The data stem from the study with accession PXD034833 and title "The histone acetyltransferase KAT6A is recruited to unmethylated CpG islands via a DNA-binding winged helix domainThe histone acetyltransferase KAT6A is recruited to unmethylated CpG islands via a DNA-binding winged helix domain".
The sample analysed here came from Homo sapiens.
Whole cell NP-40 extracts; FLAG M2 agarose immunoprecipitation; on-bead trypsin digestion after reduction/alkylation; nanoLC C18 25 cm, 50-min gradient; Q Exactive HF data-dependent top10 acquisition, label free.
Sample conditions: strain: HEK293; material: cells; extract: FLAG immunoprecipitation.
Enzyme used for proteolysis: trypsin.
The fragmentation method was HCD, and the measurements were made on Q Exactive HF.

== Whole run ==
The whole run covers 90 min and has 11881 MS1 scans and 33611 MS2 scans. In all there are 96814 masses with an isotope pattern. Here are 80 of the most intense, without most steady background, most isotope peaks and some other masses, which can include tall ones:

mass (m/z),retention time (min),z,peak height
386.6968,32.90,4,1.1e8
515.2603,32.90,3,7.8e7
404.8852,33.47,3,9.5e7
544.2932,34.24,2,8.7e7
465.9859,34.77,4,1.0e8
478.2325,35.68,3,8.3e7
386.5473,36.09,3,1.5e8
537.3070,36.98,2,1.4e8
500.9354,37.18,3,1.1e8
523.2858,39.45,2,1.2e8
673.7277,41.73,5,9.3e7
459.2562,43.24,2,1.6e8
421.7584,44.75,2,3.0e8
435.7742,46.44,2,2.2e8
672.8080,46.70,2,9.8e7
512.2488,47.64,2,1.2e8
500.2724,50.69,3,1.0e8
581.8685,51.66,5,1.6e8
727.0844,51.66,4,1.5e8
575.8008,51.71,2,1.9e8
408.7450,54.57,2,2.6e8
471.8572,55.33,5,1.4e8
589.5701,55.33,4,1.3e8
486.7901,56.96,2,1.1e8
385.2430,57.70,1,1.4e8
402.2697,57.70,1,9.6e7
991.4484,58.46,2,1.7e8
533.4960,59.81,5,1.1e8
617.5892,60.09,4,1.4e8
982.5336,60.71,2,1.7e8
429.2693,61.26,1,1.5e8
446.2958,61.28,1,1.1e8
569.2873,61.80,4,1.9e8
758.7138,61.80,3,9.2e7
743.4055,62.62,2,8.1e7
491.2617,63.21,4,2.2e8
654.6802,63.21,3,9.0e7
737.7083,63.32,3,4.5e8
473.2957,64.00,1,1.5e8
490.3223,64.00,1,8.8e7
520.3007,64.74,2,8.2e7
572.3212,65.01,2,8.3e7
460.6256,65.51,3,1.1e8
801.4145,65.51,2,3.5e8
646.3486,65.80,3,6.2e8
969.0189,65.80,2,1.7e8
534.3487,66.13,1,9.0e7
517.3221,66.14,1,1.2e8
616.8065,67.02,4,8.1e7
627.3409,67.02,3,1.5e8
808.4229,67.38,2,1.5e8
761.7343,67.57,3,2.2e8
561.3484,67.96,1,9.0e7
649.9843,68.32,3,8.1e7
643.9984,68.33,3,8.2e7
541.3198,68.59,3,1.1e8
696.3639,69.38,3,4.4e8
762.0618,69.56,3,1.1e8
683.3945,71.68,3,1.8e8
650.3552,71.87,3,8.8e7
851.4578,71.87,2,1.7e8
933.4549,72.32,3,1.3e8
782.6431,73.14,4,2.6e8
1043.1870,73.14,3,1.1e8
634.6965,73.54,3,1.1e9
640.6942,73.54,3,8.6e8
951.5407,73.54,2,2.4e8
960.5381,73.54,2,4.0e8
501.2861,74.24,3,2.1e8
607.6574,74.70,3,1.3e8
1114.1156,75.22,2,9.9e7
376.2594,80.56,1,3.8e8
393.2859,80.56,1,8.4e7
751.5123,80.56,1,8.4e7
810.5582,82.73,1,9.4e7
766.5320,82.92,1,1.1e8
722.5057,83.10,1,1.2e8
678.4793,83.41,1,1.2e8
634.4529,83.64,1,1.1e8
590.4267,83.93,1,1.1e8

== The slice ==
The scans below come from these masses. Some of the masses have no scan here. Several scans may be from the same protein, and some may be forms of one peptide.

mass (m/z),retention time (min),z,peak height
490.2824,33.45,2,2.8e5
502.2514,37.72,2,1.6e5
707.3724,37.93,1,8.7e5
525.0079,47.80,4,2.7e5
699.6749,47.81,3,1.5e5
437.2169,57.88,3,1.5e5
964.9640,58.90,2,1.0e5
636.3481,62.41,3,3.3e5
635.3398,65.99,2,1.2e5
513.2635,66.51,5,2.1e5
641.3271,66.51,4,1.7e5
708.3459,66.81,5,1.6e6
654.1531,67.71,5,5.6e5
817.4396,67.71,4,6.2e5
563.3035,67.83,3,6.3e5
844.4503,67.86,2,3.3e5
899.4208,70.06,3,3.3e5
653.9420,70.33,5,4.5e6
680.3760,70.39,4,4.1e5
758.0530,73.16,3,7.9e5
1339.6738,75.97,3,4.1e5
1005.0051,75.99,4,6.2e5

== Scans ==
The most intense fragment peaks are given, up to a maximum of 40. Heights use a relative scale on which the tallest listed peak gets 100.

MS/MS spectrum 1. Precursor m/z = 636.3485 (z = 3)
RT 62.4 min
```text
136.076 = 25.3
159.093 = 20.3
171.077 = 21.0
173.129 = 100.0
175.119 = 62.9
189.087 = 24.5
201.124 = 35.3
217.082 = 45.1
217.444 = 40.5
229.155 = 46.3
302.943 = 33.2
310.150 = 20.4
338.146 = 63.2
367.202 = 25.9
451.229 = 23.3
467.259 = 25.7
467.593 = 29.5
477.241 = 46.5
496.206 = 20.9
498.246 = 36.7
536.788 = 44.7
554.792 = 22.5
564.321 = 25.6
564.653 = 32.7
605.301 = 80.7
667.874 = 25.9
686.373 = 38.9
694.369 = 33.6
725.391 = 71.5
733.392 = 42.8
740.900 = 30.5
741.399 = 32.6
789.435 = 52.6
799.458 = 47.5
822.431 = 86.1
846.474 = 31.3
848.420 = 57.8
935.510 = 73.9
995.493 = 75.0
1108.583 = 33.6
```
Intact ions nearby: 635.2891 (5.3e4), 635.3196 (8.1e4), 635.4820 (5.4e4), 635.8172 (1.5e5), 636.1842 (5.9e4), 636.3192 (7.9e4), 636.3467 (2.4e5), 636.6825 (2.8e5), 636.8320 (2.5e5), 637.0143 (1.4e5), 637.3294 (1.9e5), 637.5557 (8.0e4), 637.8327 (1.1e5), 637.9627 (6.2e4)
Annotated peaks:
mz,ion
175.12,y1
189.09,a2
217.08,b2
367.20,y6^2
477.24,y4
498.25,y8^2
554.79,y9^2
564.32,y14^3
564.65,y14^3 isotope
605.30,y5
667.87,y11^2
686.37,b6
725.39,y12^2
733.39,y6
789.44,y13^2
799.46,b7
848.42,y7
995.49,y8
1108.58,y9
Call: TDLKDLIIFDKQSSQR, 99%
Source protein: Centrosomal protein of 70 kDa (CEP70, Q8NHQ1)

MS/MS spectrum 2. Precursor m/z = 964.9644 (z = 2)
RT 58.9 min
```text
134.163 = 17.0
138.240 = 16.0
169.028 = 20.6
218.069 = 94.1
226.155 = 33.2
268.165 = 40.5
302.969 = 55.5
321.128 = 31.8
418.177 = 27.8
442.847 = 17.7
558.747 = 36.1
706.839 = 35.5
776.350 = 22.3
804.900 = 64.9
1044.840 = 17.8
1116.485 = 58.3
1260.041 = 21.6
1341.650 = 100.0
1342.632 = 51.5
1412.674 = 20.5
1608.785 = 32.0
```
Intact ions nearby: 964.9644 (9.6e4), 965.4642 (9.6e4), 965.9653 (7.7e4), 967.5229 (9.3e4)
Annotated peaks:
mz,ion
226.16,internal PK
268.17,internal PVA
321.13,b2
418.18,b3
558.75,y10^2
706.84,y13^2
776.35,y7
804.90,y15^2
1116.49,y10
1412.67,y13
1608.79,y15
Call: [Acetyl]-MFPVAPKPQDSSQPSDR, 90%
Source protein: Centrosomal protein of 70 kDa (CEP70, Q8NHQ1)

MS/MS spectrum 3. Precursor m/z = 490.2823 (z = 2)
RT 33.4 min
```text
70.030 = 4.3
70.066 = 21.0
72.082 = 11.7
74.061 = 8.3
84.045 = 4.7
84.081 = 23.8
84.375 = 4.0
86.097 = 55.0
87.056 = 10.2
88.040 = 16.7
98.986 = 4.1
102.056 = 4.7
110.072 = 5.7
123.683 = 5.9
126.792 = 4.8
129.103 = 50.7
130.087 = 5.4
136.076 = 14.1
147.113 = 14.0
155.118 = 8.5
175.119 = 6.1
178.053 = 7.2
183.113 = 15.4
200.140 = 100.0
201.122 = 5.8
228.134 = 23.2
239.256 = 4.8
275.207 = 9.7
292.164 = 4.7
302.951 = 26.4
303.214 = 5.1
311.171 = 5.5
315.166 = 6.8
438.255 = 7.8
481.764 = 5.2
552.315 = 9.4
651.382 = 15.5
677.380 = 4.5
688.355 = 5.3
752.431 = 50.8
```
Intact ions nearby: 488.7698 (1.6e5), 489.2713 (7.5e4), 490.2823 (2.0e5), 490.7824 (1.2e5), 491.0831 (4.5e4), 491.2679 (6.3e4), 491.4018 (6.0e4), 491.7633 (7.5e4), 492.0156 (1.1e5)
Annotated peaks:
mz,ion
72.08,immonium V
74.06,immonium T
84.08,immonium K-NH3
86.10,immonium L/I
87.06,a1
129.10,y1-H2O
130.09,y1-NH3
136.08,immonium Y
147.11,y1
183.11,internal TV-H2O
200.14,a2
201.12,internal TV
228.13,b2
275.21,y2
292.16,internal YK
311.17,b3-H2O
315.17,internal TVN
481.76,prec-NH3^2
552.32,y4
651.38,y5
752.43,y6
Call: NLTVNYKK, 99%
Source protein: Sulfide:quinone oxidoreductase, mitochondrial (SQOR, Q9Y6N5)

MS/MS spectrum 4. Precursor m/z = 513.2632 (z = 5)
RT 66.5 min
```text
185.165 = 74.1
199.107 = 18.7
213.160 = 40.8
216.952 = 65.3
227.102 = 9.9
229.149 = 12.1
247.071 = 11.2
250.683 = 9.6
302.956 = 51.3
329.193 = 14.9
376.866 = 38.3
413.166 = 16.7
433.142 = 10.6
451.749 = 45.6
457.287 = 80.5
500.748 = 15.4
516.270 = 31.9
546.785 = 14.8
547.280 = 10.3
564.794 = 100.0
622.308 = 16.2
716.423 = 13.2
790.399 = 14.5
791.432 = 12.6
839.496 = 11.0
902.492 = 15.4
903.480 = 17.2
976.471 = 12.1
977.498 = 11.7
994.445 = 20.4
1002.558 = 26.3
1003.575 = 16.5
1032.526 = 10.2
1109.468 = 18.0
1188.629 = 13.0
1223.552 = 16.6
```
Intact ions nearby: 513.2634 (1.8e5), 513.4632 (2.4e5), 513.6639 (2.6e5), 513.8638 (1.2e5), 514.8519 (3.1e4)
Annotated peaks:
mz,ion
185.17,a2
199.11,internal PE-CO
213.16,b2
227.10,internal PE
229.15,y4^2
376.87,y10^3
413.17,internal PEGE
451.75,y8^2
457.29,y4
516.27,y9^2
564.79,y10^2
622.31,y11^2
716.42,y6
839.50,b7
902.49,y8
1002.56,b8
1188.63,b9
Call: VLIDIREYWMDPEGEMKPGRK, 99%
Source protein: Activated RNA polymerase II transcriptional coactivator p15 (SUB1, P53999)

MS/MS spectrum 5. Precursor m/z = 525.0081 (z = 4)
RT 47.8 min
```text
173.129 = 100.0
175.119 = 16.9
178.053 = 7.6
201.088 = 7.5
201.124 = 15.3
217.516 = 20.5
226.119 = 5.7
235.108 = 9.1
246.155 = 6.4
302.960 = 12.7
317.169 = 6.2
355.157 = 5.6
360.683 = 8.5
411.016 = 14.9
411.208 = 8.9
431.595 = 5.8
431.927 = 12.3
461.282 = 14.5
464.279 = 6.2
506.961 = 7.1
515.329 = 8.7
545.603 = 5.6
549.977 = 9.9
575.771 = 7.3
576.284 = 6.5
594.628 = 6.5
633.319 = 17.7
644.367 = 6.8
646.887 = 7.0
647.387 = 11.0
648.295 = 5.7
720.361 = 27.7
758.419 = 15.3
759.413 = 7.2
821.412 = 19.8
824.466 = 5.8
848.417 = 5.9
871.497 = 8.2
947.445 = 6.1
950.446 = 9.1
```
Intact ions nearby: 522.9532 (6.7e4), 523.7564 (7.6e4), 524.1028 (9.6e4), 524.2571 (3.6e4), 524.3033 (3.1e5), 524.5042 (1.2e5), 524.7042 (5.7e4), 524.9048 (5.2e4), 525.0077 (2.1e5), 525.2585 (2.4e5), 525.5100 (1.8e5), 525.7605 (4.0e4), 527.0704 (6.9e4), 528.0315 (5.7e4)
Annotated peaks:
mz,ion
173.13,a2
175.12,y1
201.09,internal AE
201.12,b2
246.16,y2
317.17,y6^2
360.68,b6^2
411.21,y8^2
461.28,y4
545.60,y15^3
575.77,y11^2
594.63,y16^3
720.36,b6
821.41,y8
848.42,b7
950.45,y9
Call: SLDFKEQVAEETSGDSKAR, 99%
Source protein: Replication factor C subunit 1 (RFC1, P35251)

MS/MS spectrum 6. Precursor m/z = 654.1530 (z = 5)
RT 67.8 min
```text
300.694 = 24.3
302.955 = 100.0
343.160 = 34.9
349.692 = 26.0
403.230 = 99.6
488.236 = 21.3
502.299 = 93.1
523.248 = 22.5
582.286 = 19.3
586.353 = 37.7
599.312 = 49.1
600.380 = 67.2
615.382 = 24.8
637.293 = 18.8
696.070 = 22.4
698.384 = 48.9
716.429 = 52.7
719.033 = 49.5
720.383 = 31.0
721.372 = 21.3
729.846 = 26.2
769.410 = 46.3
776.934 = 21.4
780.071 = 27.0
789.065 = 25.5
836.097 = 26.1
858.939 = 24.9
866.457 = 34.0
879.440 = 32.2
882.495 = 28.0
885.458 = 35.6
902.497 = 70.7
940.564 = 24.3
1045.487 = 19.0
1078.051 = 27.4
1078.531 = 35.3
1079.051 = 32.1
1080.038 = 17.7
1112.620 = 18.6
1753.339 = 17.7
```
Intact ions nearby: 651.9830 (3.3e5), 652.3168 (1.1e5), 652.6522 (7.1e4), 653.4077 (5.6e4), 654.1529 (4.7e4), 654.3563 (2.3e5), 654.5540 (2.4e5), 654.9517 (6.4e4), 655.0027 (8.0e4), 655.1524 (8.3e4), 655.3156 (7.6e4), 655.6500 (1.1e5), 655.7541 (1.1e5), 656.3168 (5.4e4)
Annotated peaks:
mz,ion
343.16,internal ENV
349.69,b7^2
403.23,y5
502.30,y6
582.29,b6-NH3
599.31,b6
615.38,y7
698.38,b7
716.43,y8
719.03,b19^3
769.41,b8
858.94,b16^2
882.50,b9
902.50,y9
1078.05,b19^2
1079.05,y19^2
Call: KVGAENVAIVEPSERHFYQPIWTLVGAGAK, 90%
Source protein: Sulfide:quinone oxidoreductase, mitochondrial (SQOR, Q9Y6N5)

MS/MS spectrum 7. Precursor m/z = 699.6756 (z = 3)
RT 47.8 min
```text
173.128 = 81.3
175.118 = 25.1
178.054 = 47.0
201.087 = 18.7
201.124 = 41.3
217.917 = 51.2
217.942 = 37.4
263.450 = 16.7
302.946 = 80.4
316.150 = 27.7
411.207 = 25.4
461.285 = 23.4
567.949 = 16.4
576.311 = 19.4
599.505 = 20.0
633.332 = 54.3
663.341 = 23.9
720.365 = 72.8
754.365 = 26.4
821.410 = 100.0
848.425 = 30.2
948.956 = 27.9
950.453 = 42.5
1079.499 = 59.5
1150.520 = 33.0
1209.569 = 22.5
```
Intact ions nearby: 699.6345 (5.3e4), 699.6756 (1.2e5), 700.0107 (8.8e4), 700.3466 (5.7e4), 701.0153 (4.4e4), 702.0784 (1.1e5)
Same neutral mass as scan 5, at another charge and at about the same time. Shared peaks include scan 5's b2, b6, b7, y1, y4, y8, y8^2 and y9.
Annotated peaks:
mz,ion
173.13,a2
175.12,y1
201.09,internal AE
201.12,b2
316.15,b3
411.21,y8^2
461.29,y4
576.31,y5
633.33,y6
720.37,b6
821.41,y8
848.43,b7
948.96,y17^2
950.45,y9
1079.50,y10
1150.52,y11
Call: SLDFKEQVAEETSGDSKAR, 99%
Source protein: Replication factor C subunit 1 (RFC1, P35251)

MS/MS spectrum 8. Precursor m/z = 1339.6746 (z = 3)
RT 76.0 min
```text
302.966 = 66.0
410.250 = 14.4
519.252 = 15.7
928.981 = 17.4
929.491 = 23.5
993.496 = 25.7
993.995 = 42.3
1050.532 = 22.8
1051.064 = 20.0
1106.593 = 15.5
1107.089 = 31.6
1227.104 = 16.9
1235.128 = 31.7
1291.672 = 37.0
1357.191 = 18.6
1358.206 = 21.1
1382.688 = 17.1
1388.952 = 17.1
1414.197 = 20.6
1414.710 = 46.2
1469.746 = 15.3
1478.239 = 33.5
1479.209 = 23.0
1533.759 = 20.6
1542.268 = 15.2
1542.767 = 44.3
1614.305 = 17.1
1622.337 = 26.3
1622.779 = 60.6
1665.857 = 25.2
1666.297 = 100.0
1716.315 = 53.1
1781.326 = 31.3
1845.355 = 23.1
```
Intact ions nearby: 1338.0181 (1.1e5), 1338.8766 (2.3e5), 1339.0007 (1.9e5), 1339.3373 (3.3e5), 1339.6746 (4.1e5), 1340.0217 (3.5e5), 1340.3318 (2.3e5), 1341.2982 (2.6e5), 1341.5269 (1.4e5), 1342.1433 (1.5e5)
Annotated peaks:
mz,ion
519.25,y4
928.98,y15^2
929.49,y15^2 isotope
993.50,y16^2
994.00,y16^2 isotope
1106.59,y18^2
1107.09,y18^2 isotope
1235.13,y20^2
1291.67,y21^2
1357.19,y22^2
1414.20,y23^2
1414.71,y23^2 isotope
1469.75,y24-NH3^2
1478.24,y24^2
1533.76,y25-NH3^2
1542.27,y25^2
1542.77,y25^2 isotope
1716.32,y28^2
1845.36,y30^2
Call: LLVEETSC[Carbamidomethyl]QQNMIQELIETNQQLRNELQLEQSR isolated at M+2, 85%
Source protein: Centrosomal protein of 70 kDa (CEP70, Q8NHQ1)

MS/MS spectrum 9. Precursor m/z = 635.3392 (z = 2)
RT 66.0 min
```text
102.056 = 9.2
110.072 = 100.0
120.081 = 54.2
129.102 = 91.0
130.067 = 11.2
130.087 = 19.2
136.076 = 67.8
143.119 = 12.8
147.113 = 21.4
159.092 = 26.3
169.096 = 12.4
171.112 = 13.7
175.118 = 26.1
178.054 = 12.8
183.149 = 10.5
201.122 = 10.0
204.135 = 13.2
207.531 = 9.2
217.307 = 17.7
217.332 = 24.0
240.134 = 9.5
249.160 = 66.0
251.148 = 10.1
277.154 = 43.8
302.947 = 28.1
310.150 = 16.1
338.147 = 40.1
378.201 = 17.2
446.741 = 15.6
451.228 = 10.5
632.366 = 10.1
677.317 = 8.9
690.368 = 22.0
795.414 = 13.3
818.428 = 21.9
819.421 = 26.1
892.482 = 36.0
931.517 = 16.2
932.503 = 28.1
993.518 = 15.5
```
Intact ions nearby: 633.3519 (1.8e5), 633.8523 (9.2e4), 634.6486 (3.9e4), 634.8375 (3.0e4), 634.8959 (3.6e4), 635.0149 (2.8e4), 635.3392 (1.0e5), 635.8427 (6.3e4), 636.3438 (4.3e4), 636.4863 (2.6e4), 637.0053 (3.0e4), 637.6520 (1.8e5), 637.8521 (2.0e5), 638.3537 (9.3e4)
Annotated peaks:
mz,ion
129.10,y1-H2O
130.09,y1-NH3
136.08,immonium Y
147.11,y1
204.14,y2
249.16,a2
277.15,b2
378.20,b3
446.74,y8^2
632.37,y6
795.41,y7
892.48,y8
993.52,y9
Call: YLTPYDSLLGK, 99%
Source protein: Trinucleotide repeat-containing gene 18 protein (TNRC18, O15417)

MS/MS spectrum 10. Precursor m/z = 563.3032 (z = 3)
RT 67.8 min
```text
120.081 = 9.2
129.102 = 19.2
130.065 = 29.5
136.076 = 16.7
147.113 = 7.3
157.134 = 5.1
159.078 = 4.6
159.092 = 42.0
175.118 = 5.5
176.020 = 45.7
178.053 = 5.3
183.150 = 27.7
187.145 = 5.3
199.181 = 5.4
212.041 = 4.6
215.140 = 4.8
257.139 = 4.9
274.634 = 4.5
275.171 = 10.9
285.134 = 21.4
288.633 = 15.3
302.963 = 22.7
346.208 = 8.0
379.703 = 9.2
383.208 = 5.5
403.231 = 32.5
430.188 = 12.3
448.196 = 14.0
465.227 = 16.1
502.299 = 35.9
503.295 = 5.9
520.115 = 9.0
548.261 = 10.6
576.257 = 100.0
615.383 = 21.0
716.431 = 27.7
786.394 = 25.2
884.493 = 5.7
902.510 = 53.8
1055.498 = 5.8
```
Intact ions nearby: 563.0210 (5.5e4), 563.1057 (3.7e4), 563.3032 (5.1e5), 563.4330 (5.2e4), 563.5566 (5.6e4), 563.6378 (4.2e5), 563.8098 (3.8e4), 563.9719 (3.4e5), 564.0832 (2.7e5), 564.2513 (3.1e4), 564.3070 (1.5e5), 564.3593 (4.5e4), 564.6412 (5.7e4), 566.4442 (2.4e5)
Against scan 6, the neutral mass is about 1578.84 Da lighter. The peaks in common include scan 6's y5, y6, y7, y8 and y9. Moved by the same mass, divided by the ion's charge: that scan's b19^2 to 288.63 (b4^2 here).
Annotated peaks:
mz,ion
120.08,immonium F
129.10,y1-H2O
136.08,immonium Y
147.11,y1
159.09,immonium W
187.15,internal TL-CO
215.14,internal TL
257.14,a2
275.17,y3
285.13,b2
288.63,b4^2
346.21,y4
403.23,y5
430.19,b3-H2O
448.20,b3
502.30,y6
548.26,a4
576.26,b4
615.38,y7
716.43,y8
786.39,b6
884.49,y9-H2O
902.51,y9
Call: HFYQPIWTLVGAGAK, 99%
Source protein: Sulfide:quinone oxidoreductase, mitochondrial (SQOR, Q9Y6N5)

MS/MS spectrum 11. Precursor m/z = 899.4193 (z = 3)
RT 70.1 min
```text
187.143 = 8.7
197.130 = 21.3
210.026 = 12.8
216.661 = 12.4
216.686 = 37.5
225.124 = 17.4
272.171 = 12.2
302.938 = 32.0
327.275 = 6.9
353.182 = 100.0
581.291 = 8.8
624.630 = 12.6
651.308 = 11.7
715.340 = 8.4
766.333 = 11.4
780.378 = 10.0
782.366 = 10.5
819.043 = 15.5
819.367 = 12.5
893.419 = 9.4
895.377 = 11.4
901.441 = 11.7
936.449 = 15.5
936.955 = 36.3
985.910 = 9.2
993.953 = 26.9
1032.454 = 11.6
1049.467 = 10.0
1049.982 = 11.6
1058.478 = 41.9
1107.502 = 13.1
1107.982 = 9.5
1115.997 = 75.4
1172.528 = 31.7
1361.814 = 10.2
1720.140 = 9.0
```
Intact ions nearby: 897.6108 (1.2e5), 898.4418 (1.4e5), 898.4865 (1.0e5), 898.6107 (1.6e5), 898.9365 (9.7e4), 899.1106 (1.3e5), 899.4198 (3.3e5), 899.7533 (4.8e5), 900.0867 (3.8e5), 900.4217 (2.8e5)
Annotated peaks:
mz,ion
197.13,a2
225.12,b2
353.18,b3
581.29,b5
651.31,y5
715.34,y11^2
766.33,y6
893.42,prec-H2O^3
895.38,y7
901.44,b15^2
936.45,y15^2
993.95,y16^2
1032.45,y8
1049.47,y17-H2O^2
1049.98,y17-NH3^2
1058.48,y17^2
1107.50,y18-NH3^2
1116.00,y18^2
1172.53,y19^2
Call: [Gln->pyro-Glu]-QLQLDEDAELERQLHEDEEFAR, 99%
Source protein: Replication factor C subunit 1 (RFC1, P35251)

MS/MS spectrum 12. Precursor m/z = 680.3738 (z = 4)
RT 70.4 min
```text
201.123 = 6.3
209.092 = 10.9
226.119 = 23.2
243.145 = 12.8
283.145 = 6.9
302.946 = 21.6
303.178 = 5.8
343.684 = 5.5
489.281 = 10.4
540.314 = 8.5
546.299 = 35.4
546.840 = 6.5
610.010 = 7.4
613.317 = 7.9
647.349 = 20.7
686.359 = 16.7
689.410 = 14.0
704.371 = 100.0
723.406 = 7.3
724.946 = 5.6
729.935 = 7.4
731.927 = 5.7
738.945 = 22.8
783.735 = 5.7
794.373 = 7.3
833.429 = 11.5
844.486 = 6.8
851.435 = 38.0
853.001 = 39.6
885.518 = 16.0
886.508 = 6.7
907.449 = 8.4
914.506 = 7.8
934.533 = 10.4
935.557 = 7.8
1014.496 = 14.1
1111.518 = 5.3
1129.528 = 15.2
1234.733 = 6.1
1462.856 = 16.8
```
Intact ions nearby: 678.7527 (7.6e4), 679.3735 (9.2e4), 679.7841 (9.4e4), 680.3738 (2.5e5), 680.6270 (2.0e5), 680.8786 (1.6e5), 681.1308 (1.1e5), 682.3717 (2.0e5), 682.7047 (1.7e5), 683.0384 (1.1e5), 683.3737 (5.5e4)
Annotated peaks:
mz,ion
201.12,internal LS
226.12,b2-NH3
243.15,b2
303.18,y2
343.68,y7-H2O^2
489.28,y4
540.31,b5
546.30,y5
546.84,b10^2
613.32,internal PTSVLD
647.35,y6
686.36,y7-H2O
689.41,b13^2
704.37,y7
729.94,b14-H2O^2
738.95,b14^2
833.43,y8-H2O
844.49,b16-NH3^2
851.44,y8
853.00,b16^2
934.53,b17^2
1014.50,y9
1111.52,y10-H2O
1129.53,y10
Call: NKPLSPIKLTPTSVLDYFGTGSVQR, 99%
Source protein: Replication factor C subunit 1 (RFC1, P35251)

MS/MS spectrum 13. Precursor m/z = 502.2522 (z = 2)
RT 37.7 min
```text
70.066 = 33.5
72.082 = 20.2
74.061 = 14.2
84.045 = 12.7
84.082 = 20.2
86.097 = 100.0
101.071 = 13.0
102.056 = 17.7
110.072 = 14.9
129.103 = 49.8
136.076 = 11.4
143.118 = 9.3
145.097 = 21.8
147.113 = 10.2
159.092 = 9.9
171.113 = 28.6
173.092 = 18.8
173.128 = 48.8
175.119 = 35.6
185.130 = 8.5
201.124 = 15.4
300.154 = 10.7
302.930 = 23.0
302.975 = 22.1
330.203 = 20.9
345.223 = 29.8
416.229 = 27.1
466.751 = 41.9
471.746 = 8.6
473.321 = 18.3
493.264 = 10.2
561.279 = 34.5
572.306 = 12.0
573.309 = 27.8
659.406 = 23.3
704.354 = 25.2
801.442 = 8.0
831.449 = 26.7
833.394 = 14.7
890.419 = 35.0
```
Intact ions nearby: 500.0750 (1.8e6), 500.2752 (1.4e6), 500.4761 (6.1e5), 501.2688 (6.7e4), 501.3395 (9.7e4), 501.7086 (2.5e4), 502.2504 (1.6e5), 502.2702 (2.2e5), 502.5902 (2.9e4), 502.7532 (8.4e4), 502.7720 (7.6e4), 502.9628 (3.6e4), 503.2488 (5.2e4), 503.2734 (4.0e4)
Annotated peaks:
mz,ion
72.08,immonium V
84.05,immonium E-H2O
86.10,immonium L/I
102.06,immonium E
143.12,a2
171.11,b2
175.12,y1
300.15,b3
345.22,y3
573.31,y5
704.35,y6
833.39,y7
890.42,y8
Call: LGEMNNAVR, 99%
Source protein: Centrosomal protein of 70 kDa (CEP70, Q8NHQ1)

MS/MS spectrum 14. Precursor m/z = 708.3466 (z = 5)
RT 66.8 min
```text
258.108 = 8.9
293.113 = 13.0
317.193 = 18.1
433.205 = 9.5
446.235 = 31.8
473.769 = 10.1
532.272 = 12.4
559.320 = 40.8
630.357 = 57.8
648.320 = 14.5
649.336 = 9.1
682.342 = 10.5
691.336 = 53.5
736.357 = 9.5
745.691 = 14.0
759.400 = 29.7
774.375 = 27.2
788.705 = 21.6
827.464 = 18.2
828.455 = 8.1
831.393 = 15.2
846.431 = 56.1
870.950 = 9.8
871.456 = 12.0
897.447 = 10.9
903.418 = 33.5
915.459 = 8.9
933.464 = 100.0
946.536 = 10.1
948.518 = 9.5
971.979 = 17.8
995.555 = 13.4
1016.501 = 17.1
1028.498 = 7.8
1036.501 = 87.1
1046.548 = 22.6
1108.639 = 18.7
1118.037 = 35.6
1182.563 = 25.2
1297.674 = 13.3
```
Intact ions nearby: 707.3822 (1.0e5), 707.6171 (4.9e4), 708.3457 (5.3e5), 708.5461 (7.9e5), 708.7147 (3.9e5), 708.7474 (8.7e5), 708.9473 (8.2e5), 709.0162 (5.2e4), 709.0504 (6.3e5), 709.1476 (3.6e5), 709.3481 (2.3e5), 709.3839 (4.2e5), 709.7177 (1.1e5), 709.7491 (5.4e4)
Annotated peaks:
mz,ion
258.11,internal EQ
293.11,internal EY
317.19,y3
446.24,y4
473.77,b8^2
559.32,y5
630.36,y6
648.32,b17^3
691.34,b18^3
745.69,b19^3
759.40,y7
788.71,b20^3
831.39,b21^3
846.43,y8
870.95,b15^2
871.46,b15^2 isotope
915.46,y9-H2O
933.46,y9
946.54,b8
971.98,b17^2
1036.50,b18^2
1046.55,y10
1118.04,b19^2
1182.56,b20^2
Call: KKAKVDEFPLC[Carbamidomethyl]GHMVSDEYEQLSSEALEAAR, 90%
Source protein: Large ribosomal subunit protein uL16 (RPL10, P27635)
Likely interfering peptide: DLSGVQKVPALLENQVEER [z=3] - y3 433.21, y4 532.27, y6 774.38, b8 827.46, y7 903.42, b10 995.56, y8 1016.50, b11 1108.64, y11 1297.67

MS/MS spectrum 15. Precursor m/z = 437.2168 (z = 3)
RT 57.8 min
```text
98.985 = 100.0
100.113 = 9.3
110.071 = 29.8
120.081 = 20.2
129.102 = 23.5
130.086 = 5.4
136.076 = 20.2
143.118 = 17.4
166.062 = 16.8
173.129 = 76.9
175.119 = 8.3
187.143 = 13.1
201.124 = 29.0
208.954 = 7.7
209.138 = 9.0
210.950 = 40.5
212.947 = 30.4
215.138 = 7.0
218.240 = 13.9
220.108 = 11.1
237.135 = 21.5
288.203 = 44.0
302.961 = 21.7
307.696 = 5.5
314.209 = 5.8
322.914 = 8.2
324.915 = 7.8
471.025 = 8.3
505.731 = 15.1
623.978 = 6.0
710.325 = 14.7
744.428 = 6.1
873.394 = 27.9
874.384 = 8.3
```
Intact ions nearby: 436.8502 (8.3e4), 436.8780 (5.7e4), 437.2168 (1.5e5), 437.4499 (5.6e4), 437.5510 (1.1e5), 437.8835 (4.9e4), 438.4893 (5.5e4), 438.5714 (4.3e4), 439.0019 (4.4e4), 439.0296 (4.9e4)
Annotated peaks:
mz,ion
110.07,immonium H
120.08,immonium F
136.08,immonium Y
173.13,a2
175.12,y1
201.12,b2
209.14,internal VH-CO
237.14,internal VH
288.20,y2
505.73,y7^2
710.33,y5
873.39,y6
Call: SLVHYC[Carbamidomethyl]FDLR, 99%
Source protein: Replication factor C subunit 1 (RFC1, P35251)

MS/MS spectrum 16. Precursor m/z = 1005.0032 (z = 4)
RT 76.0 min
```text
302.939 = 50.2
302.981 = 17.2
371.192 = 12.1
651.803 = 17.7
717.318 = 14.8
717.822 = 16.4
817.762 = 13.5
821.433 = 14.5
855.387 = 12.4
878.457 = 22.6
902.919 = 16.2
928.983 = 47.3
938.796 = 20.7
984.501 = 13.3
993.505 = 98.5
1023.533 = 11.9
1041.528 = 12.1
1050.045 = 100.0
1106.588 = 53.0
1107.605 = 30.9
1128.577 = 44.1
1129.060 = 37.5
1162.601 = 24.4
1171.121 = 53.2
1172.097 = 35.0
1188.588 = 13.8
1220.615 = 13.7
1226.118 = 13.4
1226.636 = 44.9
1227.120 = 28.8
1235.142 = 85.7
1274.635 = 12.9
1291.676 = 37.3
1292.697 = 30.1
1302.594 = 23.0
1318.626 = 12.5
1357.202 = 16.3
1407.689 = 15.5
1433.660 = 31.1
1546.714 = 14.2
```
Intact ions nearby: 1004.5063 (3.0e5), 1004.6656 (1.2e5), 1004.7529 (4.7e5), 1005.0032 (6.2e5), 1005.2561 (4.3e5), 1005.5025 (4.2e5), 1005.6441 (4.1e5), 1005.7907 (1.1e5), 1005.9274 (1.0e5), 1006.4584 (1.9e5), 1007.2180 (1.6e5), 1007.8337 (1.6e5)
Annotated peaks:
mz,ion
371.19,internal IQE
821.43,y13^2
878.46,y14^2
928.98,y15^2
984.50,y8-H2O
993.51,y16^2
1041.53,y17-NH3^2
1050.05,y17^2
1106.59,y18^2
1162.60,y19-NH3^2
1171.12,y19^2
1226.12,y20-H2O^2
1226.64,y20-NH3^2
1235.14,y20^2
1291.68,y21^2
1302.59,b11
1357.20,y22^2
1433.66,b12
1546.71,b13
Call: LLVEETSC[Carbamidomethyl]QQNMIQELIETNQQLRNELQLEQSR isolated at M+2, 90%
Source protein: Centrosomal protein of 70 kDa (CEP70, Q8NHQ1)

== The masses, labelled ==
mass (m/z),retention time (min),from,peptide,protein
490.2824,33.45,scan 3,NLTVNYKK,SQOR
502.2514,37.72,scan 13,LGEMNNAVR,CEP70
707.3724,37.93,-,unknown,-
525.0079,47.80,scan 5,SLDFKEQVAEETSGDSKAR,RFC1
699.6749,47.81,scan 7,SLDFKEQVAEETSGDSKAR,RFC1
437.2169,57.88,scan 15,SLVHYC[Carbamidomethyl]FDLR,RFC1
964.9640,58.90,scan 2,[Acetyl]-MFPVAPKPQDSSQPSDR,CEP70
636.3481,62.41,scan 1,TDLKDLIIFDKQSSQR,CEP70
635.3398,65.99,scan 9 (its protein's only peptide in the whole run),YLTPYDSLLGK,TNRC18 (rests on one peptide)
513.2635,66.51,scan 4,VLIDIREYWMDPEGEMKPGRK,SUB1
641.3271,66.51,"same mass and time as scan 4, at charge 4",VLIDIREYWMDPEGEMKPGRK,SUB1
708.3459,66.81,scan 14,KKAKVDEFPLC[Carbamidomethyl]GHMVSDEYEQLSSEALEAAR,RPL10
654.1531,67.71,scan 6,KVGAENVAIVEPSERHFYQPIWTLVGAGAK,SQOR
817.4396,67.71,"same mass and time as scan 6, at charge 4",KVGAENVAIVEPSERHFYQPIWTLVGAGAK,SQOR
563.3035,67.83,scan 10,HFYQPIWTLVGAGAK,SQOR
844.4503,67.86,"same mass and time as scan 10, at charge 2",HFYQPIWTLVGAGAK,SQOR
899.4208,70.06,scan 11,[Gln->pyro-Glu]-QLQLDEDAELERQLHEDEEFAR,RFC1
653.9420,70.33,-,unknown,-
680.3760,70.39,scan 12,NKPLSPIKLTPTSVLDYFGTGSVQR,RFC1
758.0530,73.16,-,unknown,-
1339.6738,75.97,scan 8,LLVEETSC[Carbamidomethyl]QQNMIQELIETNQQLRNELQLEQSR isolated at M+2,CEP70
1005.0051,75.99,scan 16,LLVEETSC[Carbamidomethyl]QQNMIQELIETNQQLRNELQLEQSR isolated at M+2,CEP70

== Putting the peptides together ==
- Scans 1, 2, 8, 13 and 16: 4 peptides of Centrosomal protein of 70 kDa (CEP70, Q8NHQ1). These scans cover residues 1-17, 50-65, 72-104 and 496-504 of its 597 residues.
- Scans 3, 6 and 10: 3 peptides of Sulfide:quinone oxidoreductase, mitochondrial (SQOR, Q9Y6N5). These scans cover residues 65-94 and 254-261 of its 450 residues.
- Scans 5, 7, 11, 12 and 15: 4 peptides of Replication factor C subunit 1 (RFC1, P35251). These scans cover residues 152-176, 206-227, 552-570 and 762-771 of its 1148 residues.